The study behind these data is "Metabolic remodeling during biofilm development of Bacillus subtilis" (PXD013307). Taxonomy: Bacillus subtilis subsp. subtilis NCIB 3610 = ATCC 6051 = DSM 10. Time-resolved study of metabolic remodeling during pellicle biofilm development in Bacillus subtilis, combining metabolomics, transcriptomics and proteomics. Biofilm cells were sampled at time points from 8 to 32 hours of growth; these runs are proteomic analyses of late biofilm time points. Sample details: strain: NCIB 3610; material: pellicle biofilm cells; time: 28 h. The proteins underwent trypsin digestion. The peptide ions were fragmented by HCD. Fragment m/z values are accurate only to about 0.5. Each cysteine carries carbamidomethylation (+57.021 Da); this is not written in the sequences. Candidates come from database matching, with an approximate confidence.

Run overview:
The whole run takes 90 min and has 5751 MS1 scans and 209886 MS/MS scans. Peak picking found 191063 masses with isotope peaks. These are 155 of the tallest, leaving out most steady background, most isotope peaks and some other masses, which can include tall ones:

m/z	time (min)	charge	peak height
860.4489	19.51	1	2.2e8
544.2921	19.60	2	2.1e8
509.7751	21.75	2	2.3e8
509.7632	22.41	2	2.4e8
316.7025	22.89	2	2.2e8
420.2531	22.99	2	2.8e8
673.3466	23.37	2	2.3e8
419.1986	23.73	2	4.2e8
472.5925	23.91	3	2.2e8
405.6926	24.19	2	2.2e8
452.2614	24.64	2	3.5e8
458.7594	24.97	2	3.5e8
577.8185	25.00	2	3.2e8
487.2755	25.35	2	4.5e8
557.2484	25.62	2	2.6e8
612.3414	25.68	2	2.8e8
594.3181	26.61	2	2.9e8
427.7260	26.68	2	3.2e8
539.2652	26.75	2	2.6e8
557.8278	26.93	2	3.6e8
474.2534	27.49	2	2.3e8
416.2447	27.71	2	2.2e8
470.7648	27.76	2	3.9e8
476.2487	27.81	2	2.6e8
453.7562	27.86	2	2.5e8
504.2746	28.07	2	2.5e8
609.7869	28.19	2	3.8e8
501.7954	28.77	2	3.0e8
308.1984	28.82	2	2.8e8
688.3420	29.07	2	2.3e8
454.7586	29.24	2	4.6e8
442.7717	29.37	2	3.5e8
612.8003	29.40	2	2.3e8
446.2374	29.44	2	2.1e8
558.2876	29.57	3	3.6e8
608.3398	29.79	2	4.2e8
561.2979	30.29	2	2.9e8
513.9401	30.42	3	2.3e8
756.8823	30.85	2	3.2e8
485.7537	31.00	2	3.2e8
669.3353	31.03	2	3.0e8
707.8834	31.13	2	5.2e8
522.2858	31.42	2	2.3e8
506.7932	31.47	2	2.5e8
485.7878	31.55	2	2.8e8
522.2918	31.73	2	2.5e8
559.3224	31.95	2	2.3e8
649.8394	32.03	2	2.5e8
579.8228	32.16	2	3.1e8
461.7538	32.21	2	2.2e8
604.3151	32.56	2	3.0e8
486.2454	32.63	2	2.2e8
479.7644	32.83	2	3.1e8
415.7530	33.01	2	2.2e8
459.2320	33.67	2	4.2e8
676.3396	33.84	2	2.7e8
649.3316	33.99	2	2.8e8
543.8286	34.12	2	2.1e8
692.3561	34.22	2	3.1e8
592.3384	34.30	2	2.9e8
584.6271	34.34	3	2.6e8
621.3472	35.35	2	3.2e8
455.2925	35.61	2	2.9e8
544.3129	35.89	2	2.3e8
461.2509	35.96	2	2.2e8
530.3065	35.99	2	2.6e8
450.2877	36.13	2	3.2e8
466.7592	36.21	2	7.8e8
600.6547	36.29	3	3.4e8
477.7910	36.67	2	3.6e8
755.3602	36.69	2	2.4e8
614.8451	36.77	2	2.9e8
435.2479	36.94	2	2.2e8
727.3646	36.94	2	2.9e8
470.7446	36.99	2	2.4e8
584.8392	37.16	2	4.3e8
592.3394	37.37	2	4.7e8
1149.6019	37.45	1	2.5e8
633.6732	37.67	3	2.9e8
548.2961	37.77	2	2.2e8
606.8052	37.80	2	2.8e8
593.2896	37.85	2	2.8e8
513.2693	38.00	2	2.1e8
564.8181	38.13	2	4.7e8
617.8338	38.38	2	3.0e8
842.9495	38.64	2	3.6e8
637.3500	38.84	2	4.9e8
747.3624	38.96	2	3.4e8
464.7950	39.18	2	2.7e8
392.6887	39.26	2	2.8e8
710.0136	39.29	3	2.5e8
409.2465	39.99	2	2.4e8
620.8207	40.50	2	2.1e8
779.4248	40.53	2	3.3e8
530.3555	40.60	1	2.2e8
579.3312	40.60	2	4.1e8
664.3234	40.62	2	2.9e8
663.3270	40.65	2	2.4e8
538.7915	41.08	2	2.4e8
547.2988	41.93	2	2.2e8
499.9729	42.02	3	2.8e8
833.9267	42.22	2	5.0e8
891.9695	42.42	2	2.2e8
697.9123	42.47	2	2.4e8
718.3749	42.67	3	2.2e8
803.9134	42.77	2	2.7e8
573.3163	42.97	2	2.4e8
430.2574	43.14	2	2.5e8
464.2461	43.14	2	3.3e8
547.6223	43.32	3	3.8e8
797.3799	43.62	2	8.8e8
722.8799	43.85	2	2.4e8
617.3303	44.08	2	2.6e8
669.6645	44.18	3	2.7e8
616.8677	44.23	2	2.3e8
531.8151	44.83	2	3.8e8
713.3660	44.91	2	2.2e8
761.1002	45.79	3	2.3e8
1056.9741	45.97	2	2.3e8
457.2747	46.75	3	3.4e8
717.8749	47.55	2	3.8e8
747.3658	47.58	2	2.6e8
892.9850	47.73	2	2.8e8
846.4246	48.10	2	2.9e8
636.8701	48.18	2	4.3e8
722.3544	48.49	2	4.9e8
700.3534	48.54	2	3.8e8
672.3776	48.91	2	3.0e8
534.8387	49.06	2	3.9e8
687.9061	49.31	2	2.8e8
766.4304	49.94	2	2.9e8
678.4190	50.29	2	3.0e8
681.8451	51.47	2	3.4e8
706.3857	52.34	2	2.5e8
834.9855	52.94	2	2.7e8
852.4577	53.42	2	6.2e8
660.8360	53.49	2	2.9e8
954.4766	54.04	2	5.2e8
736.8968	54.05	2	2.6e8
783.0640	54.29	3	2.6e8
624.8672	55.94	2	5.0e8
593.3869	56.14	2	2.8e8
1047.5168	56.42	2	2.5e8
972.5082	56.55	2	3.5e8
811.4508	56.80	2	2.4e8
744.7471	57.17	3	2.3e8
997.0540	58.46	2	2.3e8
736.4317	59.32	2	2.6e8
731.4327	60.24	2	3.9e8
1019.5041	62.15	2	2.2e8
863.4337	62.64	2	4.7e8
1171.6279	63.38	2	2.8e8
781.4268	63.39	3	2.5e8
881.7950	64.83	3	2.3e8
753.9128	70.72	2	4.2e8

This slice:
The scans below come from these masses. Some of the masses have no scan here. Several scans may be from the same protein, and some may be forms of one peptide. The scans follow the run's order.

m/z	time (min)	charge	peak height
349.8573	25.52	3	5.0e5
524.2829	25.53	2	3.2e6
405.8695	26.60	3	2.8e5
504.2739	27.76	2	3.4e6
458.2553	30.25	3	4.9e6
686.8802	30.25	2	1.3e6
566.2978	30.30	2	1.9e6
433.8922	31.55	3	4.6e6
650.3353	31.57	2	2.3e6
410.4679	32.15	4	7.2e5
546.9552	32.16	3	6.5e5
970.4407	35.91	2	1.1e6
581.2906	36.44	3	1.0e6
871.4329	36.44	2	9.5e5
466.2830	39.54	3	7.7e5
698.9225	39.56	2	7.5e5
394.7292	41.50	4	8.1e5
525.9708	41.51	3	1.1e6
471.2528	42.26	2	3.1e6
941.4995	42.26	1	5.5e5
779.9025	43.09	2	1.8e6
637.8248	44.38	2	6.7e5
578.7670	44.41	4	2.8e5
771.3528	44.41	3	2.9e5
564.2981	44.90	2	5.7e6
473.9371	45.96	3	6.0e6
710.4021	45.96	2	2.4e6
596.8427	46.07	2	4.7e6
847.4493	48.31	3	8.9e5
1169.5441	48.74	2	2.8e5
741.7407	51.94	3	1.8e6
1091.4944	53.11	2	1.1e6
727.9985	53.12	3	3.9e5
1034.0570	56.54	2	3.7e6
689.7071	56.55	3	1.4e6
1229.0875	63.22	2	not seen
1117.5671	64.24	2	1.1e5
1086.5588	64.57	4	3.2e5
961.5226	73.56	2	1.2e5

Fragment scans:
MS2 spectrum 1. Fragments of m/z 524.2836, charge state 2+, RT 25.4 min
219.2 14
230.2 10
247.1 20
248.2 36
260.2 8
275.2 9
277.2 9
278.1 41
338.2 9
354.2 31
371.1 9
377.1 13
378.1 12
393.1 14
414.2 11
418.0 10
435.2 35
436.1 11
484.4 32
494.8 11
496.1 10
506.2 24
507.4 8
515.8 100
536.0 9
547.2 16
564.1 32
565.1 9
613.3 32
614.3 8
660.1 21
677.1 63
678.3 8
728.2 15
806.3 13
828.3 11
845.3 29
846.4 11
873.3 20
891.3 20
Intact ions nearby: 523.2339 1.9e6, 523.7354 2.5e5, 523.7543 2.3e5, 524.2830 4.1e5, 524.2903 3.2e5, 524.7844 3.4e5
Potential peptides:
  RYDELPVR - 0.99
Explained peaks: 354.2 y3-NH3 | 371.1 y3 | 418.0 b3-NH3 | 435.2 b3 | 436.1 b3 iso1 | 484.4 y4 | 547.2 b4-NH3 | 564.1 b4 | 565.1 b4 iso1 | 613.3 y5 | 614.3 y5 iso1 | 660.1 b5-NH3 | 677.1 b5 | 678.3 b5 iso1 | 728.2 y6 | 873.3 b7 | 891.3 y7

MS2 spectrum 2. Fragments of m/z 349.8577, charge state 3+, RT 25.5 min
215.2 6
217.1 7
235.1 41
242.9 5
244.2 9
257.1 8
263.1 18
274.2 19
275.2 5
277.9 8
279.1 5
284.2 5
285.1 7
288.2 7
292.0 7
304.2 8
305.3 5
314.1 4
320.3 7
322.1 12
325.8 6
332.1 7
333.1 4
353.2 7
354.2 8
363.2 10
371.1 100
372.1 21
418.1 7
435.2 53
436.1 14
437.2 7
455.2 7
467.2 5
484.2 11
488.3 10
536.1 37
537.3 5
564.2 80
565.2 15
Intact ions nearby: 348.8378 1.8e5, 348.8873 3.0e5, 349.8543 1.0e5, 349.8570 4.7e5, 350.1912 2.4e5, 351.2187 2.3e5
The same neutral mass as scan 1, at another charge and at about the same time. Recurring here: scan 1's b3, b4, y3 and y4.
Potential peptides:
  RYDELPVR - 0.99
Explained peaks: 274.2 y2 | 320.3 b2 | 354.2 y3-NH3 | 371.1 y3 | 372.1 y3 iso1 | 435.2 b3 | 436.1 b3 iso1 | 484.2 y4 | 564.2 b4 | 565.2 b4 iso1

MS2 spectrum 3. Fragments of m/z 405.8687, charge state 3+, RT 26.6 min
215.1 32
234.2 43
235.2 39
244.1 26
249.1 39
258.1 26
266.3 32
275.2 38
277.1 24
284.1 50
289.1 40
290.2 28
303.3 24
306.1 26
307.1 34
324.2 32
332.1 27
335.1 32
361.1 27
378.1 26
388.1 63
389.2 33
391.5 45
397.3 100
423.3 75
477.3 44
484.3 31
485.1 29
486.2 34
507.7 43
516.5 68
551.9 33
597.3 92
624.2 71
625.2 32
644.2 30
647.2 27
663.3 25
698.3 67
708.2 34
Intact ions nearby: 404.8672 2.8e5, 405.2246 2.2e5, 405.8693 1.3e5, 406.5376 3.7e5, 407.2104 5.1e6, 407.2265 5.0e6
Potential peptides: no confident match

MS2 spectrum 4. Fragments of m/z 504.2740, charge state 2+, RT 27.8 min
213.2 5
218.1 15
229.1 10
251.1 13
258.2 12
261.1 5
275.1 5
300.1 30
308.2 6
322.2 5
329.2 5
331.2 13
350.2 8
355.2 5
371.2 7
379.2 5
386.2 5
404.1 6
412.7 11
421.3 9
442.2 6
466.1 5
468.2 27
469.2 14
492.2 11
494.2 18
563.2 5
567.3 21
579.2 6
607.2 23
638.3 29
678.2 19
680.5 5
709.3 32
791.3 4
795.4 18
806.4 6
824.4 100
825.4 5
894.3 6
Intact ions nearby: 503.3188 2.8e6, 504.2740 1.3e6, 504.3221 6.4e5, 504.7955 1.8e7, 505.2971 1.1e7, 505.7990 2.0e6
Potential peptides:
  IVDYIEQK - 0.90
Explained peaks: 213.2 b2 | 258.2 y2-NH3 | 275.1 y2 | 300.1 a3 | 386.2 y3-H2O | 404.1 y3 | 680.5 y5 | 795.4 y6 | 894.3 y7

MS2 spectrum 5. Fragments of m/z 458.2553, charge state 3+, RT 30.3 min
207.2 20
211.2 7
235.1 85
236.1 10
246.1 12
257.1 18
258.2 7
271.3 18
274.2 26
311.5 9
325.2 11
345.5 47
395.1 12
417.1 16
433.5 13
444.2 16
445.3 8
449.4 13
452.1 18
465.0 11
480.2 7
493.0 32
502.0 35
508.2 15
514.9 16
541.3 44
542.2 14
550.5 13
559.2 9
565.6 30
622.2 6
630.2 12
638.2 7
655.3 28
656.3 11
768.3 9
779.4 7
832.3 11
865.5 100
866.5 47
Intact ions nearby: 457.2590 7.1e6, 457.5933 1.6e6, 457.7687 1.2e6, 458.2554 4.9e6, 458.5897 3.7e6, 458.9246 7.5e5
Potential peptides:
  ICPHPINPVAVR - 0.99
Explained peaks: 246.1 a2 | 257.1 y2-NH3 | 271.3 y5^2 | 274.2 y2 | 417.1 b7^2 | 433.5 y8^2 | 444.2 y4 | 480.2 a4 | 502.0 y9^2 | 508.2 b4 | 514.9 b9^2 | 541.3 y5 | 542.2 y5 iso1 | 550.5 y10^2 or b10^2 | 630.2 y11^2 | 638.2 y6-NH3 | 655.3 y6 | 656.3 y6 iso1 | 832.3 b7 | 865.5 y8 | 866.5 y8 iso1

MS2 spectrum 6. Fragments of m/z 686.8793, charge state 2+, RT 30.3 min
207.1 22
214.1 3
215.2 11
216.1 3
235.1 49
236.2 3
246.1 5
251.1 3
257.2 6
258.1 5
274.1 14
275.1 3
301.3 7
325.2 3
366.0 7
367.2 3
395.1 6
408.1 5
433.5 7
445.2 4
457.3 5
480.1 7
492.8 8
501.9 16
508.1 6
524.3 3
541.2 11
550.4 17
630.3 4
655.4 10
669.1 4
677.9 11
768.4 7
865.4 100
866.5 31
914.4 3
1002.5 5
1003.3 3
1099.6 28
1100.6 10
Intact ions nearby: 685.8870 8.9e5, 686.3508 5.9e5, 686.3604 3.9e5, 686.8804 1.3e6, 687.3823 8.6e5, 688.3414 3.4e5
Same neutral mass as scan 5, at another charge and at about the same time. Shared peaks include scan 5's b4, y5, y6, y8, y9^2 and y11^2.
Potential peptides:
  ICPHPINPVAVR - 0.99
Explained peaks: 246.1 a2 | 274.1 y2 or b2 | 480.1 a4 | 501.9 y9^2 | 508.1 b4 | 524.3 y5-NH3 | 541.2 y5 | 550.4 y10^2 or b10^2 | 630.3 y11^2 | 655.4 y6 | 677.9 prec-H2O^2 | 768.4 y7 | 865.4 y8 | 866.5 y8 iso1 | 1002.5 y9 | 1003.3 y9 iso1 | 1099.6 y10 or b10

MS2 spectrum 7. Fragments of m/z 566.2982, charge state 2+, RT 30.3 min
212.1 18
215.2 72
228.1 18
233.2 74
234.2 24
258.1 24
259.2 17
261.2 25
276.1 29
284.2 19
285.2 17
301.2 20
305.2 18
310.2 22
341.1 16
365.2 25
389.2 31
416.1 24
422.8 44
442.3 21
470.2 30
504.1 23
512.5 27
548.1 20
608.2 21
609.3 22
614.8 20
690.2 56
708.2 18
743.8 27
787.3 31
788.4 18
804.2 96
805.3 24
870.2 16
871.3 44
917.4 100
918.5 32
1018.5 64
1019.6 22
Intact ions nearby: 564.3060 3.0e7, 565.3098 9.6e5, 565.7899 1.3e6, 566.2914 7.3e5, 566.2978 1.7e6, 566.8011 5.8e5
Potential peptides:
  ITLNGEDIEK - 0.99
Explained peaks: 215.2 b2 | 258.1 y2-H2O | 276.1 y2 | 310.2 b3-H2O | 389.2 y3 | 442.3 b4 | 504.1 y4 | 690.2 y6 | 804.2 y7 | 805.3 y7 iso1 | 917.4 y8 | 918.5 y8 iso1 | 1018.5 y9 | 1019.6 y9 iso1

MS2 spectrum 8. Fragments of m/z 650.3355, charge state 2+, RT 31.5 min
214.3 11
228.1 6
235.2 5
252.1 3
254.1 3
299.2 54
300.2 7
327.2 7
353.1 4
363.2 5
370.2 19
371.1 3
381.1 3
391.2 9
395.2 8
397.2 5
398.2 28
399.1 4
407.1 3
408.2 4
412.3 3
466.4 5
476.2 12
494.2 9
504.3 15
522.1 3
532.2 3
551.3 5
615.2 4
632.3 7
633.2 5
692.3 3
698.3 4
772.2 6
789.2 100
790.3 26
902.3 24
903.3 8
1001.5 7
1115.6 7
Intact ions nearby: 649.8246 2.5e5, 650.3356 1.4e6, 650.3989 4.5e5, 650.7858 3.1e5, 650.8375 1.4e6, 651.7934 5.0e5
Potential peptides:
  ALNVIPCGYHR - 0.99
Explained peaks: 299.2 b3 | 370.2 a4 | 381.1 b4-NH3 | 395.2 y6^2 | 398.2 b4 | 399.1 b4 iso1 | 494.2 b5-NH3 | 532.2 y4 | 692.3 y5 | 772.2 y6-NH3 | 789.2 y6 | 790.3 y6 iso1 | 902.3 y7 | 903.3 y7 iso1 | 1001.5 y8 | 1115.6 y9

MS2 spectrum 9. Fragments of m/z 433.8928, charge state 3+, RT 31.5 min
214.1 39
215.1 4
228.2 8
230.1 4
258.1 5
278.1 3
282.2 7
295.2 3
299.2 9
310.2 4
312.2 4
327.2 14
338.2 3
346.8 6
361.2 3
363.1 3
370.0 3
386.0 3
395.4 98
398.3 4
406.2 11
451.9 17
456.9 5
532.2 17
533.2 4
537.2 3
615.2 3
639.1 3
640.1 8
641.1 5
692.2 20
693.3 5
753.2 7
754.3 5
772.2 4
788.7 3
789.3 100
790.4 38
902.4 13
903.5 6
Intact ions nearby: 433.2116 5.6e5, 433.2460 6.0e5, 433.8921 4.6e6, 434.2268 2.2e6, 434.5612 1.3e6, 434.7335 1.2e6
The same neutral mass as scan 8, in a different charge state and at about the same time. Shared peaks include scan 8's b3, b4, y4, y5, y6, y6^2 and y7.
Potential peptides:
  ALNVIPCGYHR - 0.99
Explained peaks: 282.2 b3-NH3 | 299.2 b3 | 312.2 y2 | 346.8 y5^2 | 395.4 y6^2 | 398.3 b4 | 451.9 y7^2 | 532.2 y4 | 533.2 y4 iso1 | 692.2 y5 | 693.3 y5 iso1 | 789.3 y6 | 790.4 y6 iso1 | 902.4 y7 | 903.5 y7 iso1

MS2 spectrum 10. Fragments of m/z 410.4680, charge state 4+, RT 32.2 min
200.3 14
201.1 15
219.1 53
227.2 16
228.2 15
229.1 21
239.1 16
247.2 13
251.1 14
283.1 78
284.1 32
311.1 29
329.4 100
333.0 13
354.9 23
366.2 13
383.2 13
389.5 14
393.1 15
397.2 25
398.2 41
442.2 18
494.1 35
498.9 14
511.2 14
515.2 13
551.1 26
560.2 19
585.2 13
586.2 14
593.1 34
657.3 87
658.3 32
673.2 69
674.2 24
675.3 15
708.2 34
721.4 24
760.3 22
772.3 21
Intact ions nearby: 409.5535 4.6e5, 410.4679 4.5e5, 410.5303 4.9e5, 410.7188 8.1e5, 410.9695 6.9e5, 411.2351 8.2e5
Potential peptides:
  NGNRPSWAVPYHIK - 0.90
Explained peaks: 329.4 y5^2 | 397.2 y3 | 442.2 b4 or b8^2 | 551.1 y9^2 | 560.2 y4 | 657.3 y5 | 658.3 y5 iso1

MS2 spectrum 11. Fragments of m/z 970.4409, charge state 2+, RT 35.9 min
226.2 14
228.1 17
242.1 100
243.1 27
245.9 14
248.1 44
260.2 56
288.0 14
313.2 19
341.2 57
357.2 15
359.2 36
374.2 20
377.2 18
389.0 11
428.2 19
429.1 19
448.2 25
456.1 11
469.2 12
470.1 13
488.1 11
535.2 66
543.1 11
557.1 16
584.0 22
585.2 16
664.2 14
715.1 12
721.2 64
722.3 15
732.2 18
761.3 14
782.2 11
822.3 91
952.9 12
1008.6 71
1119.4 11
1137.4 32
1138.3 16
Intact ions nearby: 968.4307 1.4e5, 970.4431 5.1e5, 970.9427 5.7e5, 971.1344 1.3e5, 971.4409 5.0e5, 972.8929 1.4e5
Potential peptides:
  TASVQNMAEWTGESAETK - 0.99
Explained peaks: 242.1 b3-H2O | 248.1 y2 | 260.2 b3 | 341.2 b4-H2O | 359.2 b4 | 377.2 y3 | 448.2 y4 | 469.2 b5-H2O | 470.1 b5-NH3 | 535.2 y5 | 664.2 y6 | 721.2 y7 | 722.3 y7 iso1 | 732.2 b7 | 822.3 y8 | 1008.6 y9 | 1119.4 y10-H2O | 1137.4 y10 | 1138.3 y10 iso1

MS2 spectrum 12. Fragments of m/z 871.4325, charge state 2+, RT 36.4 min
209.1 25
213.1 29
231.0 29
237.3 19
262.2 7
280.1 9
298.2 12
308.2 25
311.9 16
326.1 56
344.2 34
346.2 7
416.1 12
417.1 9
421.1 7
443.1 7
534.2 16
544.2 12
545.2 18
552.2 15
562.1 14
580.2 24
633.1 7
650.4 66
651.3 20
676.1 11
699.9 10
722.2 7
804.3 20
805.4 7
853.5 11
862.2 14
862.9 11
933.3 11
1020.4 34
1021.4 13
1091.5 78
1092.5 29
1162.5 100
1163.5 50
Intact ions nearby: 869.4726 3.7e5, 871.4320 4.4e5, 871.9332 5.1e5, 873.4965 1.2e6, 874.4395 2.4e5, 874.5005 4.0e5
Potential peptides:
  ETIVHAASEQMEQLR - 0.99
Explained peaks: 213.1 b2-H2O | 231.0 b2 | 326.1 b3-H2O | 344.2 b3 | 416.1 y3 | 443.1 b4 | 545.2 y4 | 552.2 a5 | 562.1 b5-H2O | 580.2 b5 | 633.1 b6-H2O | 650.4 y11^2 | 651.3 b6 | 699.9 y12^2 | 722.2 b7 | 804.3 y6 | 805.4 y6 iso1 | 862.2 prec-H2O^2 | 933.3 y7 | 1020.4 y8 | 1021.4 y8 iso1 | 1091.5 y9 | 1092.5 y9 iso1 | 1162.5 y10 | 1163.5 y10 iso1

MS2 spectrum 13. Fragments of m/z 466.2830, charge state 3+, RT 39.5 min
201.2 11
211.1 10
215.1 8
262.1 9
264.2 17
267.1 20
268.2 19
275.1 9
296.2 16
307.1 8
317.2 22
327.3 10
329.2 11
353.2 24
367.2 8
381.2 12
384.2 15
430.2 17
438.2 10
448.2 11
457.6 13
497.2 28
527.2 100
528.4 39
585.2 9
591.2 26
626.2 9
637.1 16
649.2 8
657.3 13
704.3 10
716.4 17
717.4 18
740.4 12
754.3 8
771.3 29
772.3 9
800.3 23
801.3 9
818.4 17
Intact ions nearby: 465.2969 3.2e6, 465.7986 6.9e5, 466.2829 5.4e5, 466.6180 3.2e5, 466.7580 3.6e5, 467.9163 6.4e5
Potential peptides:
  KVVGLCNVPIGIK - 0.99
Explained peaks: 264.2 y5^2 | 317.2 y3 | 327.3 b3 | 329.2 b6^2 | 384.2 b4 | 430.2 y4 | 497.2 b5 | 527.2 y5 | 528.4 y5 iso1 | 585.2 y11^2 | 657.3 b6 | 740.4 y7 | 771.3 b7 | 772.3 b7 iso1

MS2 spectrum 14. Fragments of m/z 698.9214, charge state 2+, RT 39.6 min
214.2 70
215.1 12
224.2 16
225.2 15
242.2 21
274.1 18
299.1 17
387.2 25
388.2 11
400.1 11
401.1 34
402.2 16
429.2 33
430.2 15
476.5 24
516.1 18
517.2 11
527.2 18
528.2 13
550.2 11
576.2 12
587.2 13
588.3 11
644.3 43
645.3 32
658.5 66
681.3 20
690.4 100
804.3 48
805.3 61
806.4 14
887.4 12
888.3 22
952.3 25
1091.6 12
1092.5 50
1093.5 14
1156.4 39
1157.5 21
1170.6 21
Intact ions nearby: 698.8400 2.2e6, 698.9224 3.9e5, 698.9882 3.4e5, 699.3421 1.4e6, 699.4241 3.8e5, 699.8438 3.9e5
Potential peptides:
  KVVGLCNVPIGIK - 0.60
  anything else - 0.40
Explained peaks: 242.2 y2-H2O | 299.1 a3 or y3-H2O | 527.2 y5

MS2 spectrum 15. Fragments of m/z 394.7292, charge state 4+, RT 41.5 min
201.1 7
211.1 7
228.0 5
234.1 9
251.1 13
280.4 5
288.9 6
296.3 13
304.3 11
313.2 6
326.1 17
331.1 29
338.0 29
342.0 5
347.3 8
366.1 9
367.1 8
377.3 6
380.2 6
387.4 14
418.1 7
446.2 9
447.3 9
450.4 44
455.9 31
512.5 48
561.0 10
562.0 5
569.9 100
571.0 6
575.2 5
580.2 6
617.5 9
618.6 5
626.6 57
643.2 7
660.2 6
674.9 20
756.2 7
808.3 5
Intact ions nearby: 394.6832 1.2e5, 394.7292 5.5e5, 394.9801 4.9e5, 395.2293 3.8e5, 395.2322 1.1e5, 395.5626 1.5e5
Potential peptides:
  AGVPIDIHLTLDRR - 0.99
Explained peaks: 228.0 b3 | 280.4 y4^2 | 304.3 y7^3 | 313.2 y2-H2O | 331.1 y2 | 387.4 y6^2 | 446.2 y3 | 447.3 y7-NH3^2 or y7-H2O^2 | 450.4 y11^3 | 455.9 y7^2 | 512.5 y8^2 | 561.0 y9-H2O^2 | 569.9 y9^2 | 617.5 y10-H2O^2 | 626.6 y10^2 | 674.9 y11^2

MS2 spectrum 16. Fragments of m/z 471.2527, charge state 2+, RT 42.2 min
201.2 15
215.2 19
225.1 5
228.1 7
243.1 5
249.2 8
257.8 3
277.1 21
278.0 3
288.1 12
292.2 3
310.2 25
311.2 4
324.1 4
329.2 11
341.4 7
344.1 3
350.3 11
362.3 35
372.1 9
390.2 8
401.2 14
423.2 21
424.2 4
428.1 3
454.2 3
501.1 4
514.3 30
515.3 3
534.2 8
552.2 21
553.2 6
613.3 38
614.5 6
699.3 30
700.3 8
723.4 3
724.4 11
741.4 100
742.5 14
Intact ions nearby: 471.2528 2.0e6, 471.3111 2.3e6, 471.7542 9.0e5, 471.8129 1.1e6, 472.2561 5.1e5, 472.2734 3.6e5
Potential peptides:
  ELFELYK - 0.95
Explained peaks: 215.2 a2 | 225.1 b2-H2O | 243.1 b2 | 292.2 y2-H2O | 310.2 y2 | 350.3 y5^2 | 362.3 a3 | 372.1 b3-H2O | 390.2 b3 | 423.2 y3 | 424.2 y3 iso1 | 501.1 b4-H2O | 534.2 y4-H2O | 552.2 y4 | 553.2 y4 iso1 | 699.3 y5 | 700.3 y5 iso1

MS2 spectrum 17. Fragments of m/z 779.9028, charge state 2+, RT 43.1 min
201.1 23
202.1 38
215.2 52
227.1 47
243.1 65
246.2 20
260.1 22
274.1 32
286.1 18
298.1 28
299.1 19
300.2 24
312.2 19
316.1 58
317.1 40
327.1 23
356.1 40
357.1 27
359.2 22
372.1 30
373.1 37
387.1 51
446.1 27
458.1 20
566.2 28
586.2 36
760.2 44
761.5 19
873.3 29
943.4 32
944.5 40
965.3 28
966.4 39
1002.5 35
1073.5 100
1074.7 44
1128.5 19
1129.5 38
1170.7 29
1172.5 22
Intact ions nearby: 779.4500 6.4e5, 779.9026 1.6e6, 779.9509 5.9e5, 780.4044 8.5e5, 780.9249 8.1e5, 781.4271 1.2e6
Potential peptides:
  LSDAVAELAQDAEVK - 0.99
Explained peaks: 201.1 b2 | 246.2 y2 | 298.1 b3-H2O | 316.1 b3 | 359.2 a4 | 387.1 b4 | 446.1 y4 | 760.2 y7 | 873.3 y8 | 1002.5 y9 | 1073.5 y10 | 1074.7 y10 iso1 | 1172.5 y11

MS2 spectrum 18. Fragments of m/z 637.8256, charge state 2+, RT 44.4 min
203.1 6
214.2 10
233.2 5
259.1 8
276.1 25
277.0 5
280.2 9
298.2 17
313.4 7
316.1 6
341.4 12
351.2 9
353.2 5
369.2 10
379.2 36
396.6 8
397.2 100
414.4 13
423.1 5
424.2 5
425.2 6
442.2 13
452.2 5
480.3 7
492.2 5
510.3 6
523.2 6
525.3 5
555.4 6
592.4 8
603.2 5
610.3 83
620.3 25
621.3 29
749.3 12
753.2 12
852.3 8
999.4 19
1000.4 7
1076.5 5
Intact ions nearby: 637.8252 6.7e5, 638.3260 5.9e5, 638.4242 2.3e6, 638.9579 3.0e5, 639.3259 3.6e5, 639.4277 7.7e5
Potential peptides:
  FQFVTEATFGK - 0.90
Explained peaks: 259.1 b2-NH3 | 276.1 b2 | 351.2 y3 | 423.1 b3 | 452.2 y4 | 523.2 y5 | 753.2 y7 | 852.3 y8 | 999.4 y9 | 1000.4 y9 iso1

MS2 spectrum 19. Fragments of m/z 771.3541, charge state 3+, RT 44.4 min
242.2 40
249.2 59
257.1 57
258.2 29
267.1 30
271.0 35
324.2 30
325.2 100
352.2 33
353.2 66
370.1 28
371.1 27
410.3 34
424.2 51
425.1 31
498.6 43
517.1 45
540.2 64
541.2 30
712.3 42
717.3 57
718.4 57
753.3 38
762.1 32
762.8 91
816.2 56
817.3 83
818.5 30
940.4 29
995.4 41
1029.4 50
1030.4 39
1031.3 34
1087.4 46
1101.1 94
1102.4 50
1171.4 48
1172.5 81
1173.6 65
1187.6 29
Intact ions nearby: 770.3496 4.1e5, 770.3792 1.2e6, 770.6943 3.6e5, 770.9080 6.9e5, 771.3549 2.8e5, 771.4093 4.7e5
Potential peptides:
  EHQSDGEETLVFDIGDHLDR - 0.90
Explained peaks: 267.1 b2 | 540.2 y4 | 541.2 y4 iso1 | 712.3 y6 | 940.4 y8 | 1087.4 y9

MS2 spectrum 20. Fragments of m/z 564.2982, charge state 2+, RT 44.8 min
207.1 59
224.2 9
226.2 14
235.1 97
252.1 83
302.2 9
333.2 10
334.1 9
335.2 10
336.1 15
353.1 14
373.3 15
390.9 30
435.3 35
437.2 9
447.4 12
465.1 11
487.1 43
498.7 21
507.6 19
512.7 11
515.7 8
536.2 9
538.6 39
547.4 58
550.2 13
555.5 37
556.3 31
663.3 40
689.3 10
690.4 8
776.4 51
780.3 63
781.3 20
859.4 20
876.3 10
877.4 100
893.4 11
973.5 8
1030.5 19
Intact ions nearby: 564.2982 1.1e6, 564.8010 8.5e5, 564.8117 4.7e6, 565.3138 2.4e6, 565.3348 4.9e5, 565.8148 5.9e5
Potential peptides:
  AYLPQFFNK - 0.90
Explained peaks: 207.1 a2 | 235.1 b2 | 390.9 y6^2 | 447.4 y7^2 | 780.3 y6 | 781.3 y6 iso1 | 893.4 y7

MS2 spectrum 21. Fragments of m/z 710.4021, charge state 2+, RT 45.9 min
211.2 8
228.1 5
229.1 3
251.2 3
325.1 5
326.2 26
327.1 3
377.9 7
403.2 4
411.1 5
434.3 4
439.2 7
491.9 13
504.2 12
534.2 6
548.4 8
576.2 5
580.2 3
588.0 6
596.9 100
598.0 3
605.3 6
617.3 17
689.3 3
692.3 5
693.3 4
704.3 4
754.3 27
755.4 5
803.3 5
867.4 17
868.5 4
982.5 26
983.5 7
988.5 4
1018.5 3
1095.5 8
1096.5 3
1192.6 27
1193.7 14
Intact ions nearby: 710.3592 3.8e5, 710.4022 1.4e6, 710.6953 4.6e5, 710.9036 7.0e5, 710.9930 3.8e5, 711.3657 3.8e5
Against scan 15, this peptide measures about 156.10 Da lighter. The peaks in common include scan 15's b3. Moved by the same mass, divided by the ion's charge: that scan's y7^2 to 377.9 (y6^2 here), y8^2 to 434.3 (y7^2 here), y9^2 to 491.9 (y8^2 here), y10^2 to 548.4 (y9^2 here), y11^2 to 596.9 (y10^2 here).
Potential peptides:
  AGVPIDIHLTLDR - 0.99
Explained peaks: 228.1 b3 | 325.1 b4 | 377.9 y6^2 | 403.2 y3 | 434.3 y7^2 | 491.9 y8^2 | 504.2 y4 | 548.4 y9^2 | 596.9 y10^2 | 617.3 y5 | 754.3 y6 | 755.4 y6 iso1 | 803.3 b8 | 867.4 y7 | 868.5 y7 iso1 | 982.5 y8 | 983.5 y8 iso1 | 1095.5 y9 | 1096.5 y9 iso1 | 1192.6 y10 | 1193.7 y10 iso1

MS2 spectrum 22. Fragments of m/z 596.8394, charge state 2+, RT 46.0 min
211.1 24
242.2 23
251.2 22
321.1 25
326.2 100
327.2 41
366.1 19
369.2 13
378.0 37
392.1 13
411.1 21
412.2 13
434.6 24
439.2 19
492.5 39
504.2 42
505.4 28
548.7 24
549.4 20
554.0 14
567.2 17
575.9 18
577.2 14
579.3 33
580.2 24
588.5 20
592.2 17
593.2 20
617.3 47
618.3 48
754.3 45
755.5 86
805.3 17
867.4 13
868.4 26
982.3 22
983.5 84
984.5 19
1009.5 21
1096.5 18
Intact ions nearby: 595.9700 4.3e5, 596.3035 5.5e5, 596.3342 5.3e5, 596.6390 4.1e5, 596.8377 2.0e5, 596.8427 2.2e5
Compared with scan 21, this peptide measures about 227.13 Da lighter. Shared peaks include scan 21's y4, y5, y6, y6^2, y7 and y8.
Potential peptides:
  PIDIHLTLDR - 0.99
Explained peaks: 211.1 b2 | 326.2 b3 | 378.0 y6^2 | 411.1 a4 | 439.2 b4 | 504.2 y4 | 617.3 y5 | 754.3 y6 | 867.4 y7 | 982.3 y8

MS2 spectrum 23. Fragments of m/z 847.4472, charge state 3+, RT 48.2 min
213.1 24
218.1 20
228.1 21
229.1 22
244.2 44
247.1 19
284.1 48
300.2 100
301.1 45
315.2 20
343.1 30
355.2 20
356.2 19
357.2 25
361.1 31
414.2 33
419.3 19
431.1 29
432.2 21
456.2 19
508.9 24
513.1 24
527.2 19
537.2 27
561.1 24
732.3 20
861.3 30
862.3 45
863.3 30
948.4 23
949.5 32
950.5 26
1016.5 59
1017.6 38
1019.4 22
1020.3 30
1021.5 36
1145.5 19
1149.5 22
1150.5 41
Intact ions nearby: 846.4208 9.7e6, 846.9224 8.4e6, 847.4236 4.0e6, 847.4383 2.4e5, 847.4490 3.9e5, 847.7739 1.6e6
Potential peptides: no peptide assigned

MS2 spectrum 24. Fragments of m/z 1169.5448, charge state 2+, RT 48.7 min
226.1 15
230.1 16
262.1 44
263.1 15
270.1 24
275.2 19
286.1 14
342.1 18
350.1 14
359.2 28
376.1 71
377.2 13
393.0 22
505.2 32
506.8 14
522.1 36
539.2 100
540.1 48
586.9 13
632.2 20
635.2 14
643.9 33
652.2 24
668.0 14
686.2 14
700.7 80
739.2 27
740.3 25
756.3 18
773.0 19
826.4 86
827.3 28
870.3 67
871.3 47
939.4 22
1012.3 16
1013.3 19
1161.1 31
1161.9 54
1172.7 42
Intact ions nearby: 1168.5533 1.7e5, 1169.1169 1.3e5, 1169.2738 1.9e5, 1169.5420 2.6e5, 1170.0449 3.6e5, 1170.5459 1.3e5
Potential peptides:
  RGGAYYSDAACNLISSIYNDK - 0.99
Explained peaks: 262.1 y2 | 342.1 b4 | 359.2 y3-NH3 | 376.1 y3 | 377.2 y3 iso1 | 505.2 b5 | 506.8 b10^2 | 539.2 y4 | 540.1 y4 iso1 | 586.9 b11^2 | 643.9 b12^2 | 652.2 y5 | 739.2 y6 | 826.4 y7 | 827.3 y7 iso1 | 870.3 b8 | 871.3 b8 iso1 | 939.4 y8 | 1012.3 b10

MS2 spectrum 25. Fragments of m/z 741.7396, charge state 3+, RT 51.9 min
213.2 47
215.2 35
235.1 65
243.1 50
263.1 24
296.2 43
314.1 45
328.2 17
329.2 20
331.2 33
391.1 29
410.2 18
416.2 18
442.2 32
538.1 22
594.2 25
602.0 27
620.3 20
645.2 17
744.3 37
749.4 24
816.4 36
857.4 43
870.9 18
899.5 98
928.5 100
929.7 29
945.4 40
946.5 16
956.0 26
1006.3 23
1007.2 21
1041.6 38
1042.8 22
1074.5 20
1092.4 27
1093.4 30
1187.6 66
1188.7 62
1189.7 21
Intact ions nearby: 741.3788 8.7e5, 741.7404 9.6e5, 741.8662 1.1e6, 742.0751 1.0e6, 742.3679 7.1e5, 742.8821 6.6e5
Potential peptides:
  IVTIGGGSSYTPELVEGFIKR - 0.90
Explained peaks: 213.2 b2 | 296.2 b3-H2O | 314.1 b3 | 416.2 y3 | 620.3 y5 | 645.2 y11^2 | 749.4 y6 | 870.9 y16^2 | 1006.3 y19^2 | 1187.6 y10 | 1188.7 y10 iso1

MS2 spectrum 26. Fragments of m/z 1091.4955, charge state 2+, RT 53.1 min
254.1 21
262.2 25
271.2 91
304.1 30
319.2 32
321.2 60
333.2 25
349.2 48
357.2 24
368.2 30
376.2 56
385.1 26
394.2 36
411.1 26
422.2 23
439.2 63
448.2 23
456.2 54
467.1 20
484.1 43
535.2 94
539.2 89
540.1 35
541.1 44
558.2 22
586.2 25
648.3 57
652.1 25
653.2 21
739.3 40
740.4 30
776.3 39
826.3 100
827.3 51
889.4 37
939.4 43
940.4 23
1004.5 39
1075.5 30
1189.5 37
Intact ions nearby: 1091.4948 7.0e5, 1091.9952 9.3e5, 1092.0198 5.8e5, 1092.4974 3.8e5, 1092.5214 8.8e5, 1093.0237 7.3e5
Relative to scan 24, this peptide measures about 156.10 Da lighter. The peaks in common include scan 24's y2, y3, y4, y5, y6, y7 and y8. Shifted by that mass: that scan's b5 to 349.2 (b4 here).
Potential peptides:
  GGAYYSDAACNLISSIYNDK - 0.90
Explained peaks: 262.2 y2 | 321.2 a4 | 349.2 b4 | 376.2 y3 | 484.1 a5 | 539.2 y4 | 540.1 y4 iso1 | 652.1 y5 | 739.3 y6 | 826.3 y7 | 827.3 y7 iso1 | 939.4 y8 | 940.4 y8 iso1

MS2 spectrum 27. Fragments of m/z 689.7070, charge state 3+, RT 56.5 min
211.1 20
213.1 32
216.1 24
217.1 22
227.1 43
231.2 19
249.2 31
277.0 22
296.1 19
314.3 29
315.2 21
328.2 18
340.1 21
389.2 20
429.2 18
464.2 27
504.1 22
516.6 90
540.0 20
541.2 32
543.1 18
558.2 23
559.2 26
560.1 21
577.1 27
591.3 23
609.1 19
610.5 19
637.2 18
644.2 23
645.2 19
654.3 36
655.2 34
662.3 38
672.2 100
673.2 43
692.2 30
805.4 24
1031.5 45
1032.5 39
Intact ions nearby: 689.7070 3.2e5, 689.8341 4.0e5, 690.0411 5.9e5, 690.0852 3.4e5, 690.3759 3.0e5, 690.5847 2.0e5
Against scan 25, the neutral mass is about 156.10 Da lighter. Shared peaks include that scan's b2. Moved by the same mass: that scan's y5 to 464.2 (y4 here), y10 to 1031.5 (y9 here).
Potential peptides:
  IVTIGGGSSYTPELVEGFIK - 0.90
Explained peaks: 213.1 b2 | 296.1 b3-H2O | 389.2 y3-H2O | 464.2 y4 | 541.2 b6 | 692.2 y6 | 805.4 y7 | 1031.5 y9

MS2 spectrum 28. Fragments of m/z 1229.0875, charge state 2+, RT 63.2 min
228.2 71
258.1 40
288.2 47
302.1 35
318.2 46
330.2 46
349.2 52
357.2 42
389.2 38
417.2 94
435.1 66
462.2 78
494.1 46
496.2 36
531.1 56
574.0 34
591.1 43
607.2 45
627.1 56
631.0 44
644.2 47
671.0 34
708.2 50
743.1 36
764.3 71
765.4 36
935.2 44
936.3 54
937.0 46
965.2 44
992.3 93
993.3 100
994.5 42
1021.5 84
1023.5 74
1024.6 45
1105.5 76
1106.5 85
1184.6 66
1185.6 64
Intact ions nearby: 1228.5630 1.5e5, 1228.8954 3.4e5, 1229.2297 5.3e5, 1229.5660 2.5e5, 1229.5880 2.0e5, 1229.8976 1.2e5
Potential peptides:
  LNWDDVDGTAADYGSLSELFIR - 0.90
Explained peaks: 228.2 b2 | 288.2 y2 | 417.2 y3-H2O | 435.1 y3 | 627.1 b5-NH3 | 644.2 b5 | 743.1 b6 | 764.3 y6 | 765.4 y6 iso1 | 965.2 y18^2 | 1021.5 y9 | 1184.6 y10

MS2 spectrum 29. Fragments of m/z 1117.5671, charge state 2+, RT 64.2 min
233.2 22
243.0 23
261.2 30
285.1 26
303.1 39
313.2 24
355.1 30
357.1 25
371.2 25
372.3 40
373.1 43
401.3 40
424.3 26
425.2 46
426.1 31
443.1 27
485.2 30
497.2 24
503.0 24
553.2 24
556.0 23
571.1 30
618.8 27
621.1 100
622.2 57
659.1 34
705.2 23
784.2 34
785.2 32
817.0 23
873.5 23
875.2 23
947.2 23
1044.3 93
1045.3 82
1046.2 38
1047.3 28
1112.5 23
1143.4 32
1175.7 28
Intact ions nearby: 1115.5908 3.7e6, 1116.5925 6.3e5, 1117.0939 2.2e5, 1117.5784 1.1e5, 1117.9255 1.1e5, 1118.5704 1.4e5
Potential peptides:
  NGMSIAFLGVTVPYYPVYDK - 0.90
Explained peaks: 303.1 b3 | 373.1 b4-NH3 | 425.2 y3 | 485.2 b5-H2O | 503.0 b5 | 556.0 b6-H2O | 621.1 y5 | 784.2 y6 | 947.2 y7 | 1044.3 y8 | 1143.4 y9

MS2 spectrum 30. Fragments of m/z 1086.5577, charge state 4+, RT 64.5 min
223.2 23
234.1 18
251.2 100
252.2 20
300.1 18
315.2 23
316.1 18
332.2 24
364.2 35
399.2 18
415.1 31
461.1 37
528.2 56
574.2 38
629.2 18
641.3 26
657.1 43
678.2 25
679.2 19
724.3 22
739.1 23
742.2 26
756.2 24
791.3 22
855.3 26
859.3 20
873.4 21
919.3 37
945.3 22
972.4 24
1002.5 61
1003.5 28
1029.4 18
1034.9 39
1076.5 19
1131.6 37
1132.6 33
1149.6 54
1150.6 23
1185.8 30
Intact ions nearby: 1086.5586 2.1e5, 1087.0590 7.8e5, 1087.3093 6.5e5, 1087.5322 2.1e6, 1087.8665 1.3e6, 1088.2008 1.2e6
Potential peptides:
  LHIDGAAIGNNEGITLPHEELAALYDHAEFPVIVSNLFDK - 0.90
Explained peaks: 223.2 a2 | 251.2 b2 | 364.2 b3 | 678.2 b7 | 739.1 b15^2 | 756.2 b22^3 | 791.3 b8 | 919.3 y24^3 | 945.3 b10-NH3 | 1076.5 b11 | 1131.6 y10 or y20^2

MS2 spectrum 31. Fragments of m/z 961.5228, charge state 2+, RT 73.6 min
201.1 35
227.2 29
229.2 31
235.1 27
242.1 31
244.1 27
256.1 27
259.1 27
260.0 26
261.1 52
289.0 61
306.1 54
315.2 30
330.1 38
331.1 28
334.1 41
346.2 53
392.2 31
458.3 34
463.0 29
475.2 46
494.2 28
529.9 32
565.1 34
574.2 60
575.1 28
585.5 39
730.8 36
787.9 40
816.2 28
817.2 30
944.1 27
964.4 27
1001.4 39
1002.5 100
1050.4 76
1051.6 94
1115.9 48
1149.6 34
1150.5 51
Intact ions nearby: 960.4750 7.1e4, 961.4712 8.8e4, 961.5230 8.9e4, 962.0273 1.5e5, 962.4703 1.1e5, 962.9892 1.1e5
Potential peptides:
  WFEESELPLLLAYALK - 0.90
Explained peaks: 242.1 y2-H2O | 306.1 a2 | 334.1 b2 | 463.0 b3 | 494.2 y4 | 565.1 y5 | 574.2 b4-H2O | 575.1 b4-H2O iso1 | 1001.4 y9

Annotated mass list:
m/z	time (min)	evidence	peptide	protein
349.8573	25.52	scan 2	RYDELPVR	licH
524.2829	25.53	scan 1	RYDELPVR	licH
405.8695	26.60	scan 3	no label	-
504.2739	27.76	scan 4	IVDYIEQK	yunD
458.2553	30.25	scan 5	ICPHPINPVAVR	yunD
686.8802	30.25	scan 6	ICPHPINPVAVR	yunD
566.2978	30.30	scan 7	ITLNGEDIEK	yunD
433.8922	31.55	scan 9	ALNVIPCGYHR	licH
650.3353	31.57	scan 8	ALNVIPCGYHR	licH
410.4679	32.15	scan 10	NGNRPSWAVPYHIK	yunD
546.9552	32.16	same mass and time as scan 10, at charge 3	NGNRPSWAVPYHIK	yunD
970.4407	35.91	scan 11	TASVQNMAEWTGESAETK	yunD
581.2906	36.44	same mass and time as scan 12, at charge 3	ETIVHAASEQMEQLR	yunD
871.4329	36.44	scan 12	ETIVHAASEQMEQLR	yunD
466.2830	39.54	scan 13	KVVGLCNVPIGIK	licH
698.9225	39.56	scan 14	KVVGLCNVPIGIK (uncertain)	licH, if the peptide is right
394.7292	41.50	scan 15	AGVPIDIHLTLDRR	licH
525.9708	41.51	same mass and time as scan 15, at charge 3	AGVPIDIHLTLDRR	licH
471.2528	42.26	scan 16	ELFELYK	licH
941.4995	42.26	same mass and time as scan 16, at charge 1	ELFELYK	licH
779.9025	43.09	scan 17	LSDAVAELAQDAEVK	yunD
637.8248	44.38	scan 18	FQFVTEATFGK	yunD
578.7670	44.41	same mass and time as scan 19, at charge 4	EHQSDGEETLVFDIGDHLDR	yunD
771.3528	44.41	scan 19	EHQSDGEETLVFDIGDHLDR	yunD
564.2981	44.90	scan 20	AYLPQFFNK	licH
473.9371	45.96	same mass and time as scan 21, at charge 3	AGVPIDIHLTLDR	licH
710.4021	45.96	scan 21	AGVPIDIHLTLDR	licH
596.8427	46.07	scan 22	PIDIHLTLDR	licH
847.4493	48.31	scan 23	no label	-
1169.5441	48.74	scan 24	RGGAYYSDAACNLISSIYNDK	licH
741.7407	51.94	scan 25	IVTIGGGSSYTPELVEGFIKR	licH
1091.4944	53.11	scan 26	GGAYYSDAACNLISSIYNDK	licH
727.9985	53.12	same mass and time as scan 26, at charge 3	GGAYYSDAACNLISSIYNDK	licH
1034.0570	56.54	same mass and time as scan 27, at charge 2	IVTIGGGSSYTPELVEGFIK	licH
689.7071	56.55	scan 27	IVTIGGGSSYTPELVEGFIK	licH
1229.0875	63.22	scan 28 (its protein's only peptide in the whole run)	LNWDDVDGTAADYGSLSELFIR	psd (rests on one peptide)
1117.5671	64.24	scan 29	NGMSIAFLGVTVPYYPVYDK	yunD
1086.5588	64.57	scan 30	LHIDGAAIGNNEGITLPHEELAALYDHAEFPVIVSNLFDK	yunD
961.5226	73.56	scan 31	WFEESELPLLLAYALK	yunD

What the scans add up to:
- Scans 1, 2, 8, 9, 13, 15, 16, 20, 21, 22, 24, 25, 26 and 27: 12 peptides of Probable 6-phospho-beta-glucosidase (licH, P46320). These scans cover residues 7-34, 62-75, 167-179, 248-258, 290-296, 310-330 and 431-439 of its 442 residues. Scan 14 may belong here too.
- Scans 4, 5, 6, 7, 10, 11, 12, 17, 18, 19, 29, 30 and 31: 12 peptides of Uncharacterized metallophosphoesterase YunD (yunD, O32133). These scans cover residues 23-30, 33-63, 72-125, 129-148, 246-263, 277-307, 339-350, 358-372 and 408-417 of its 462 residues.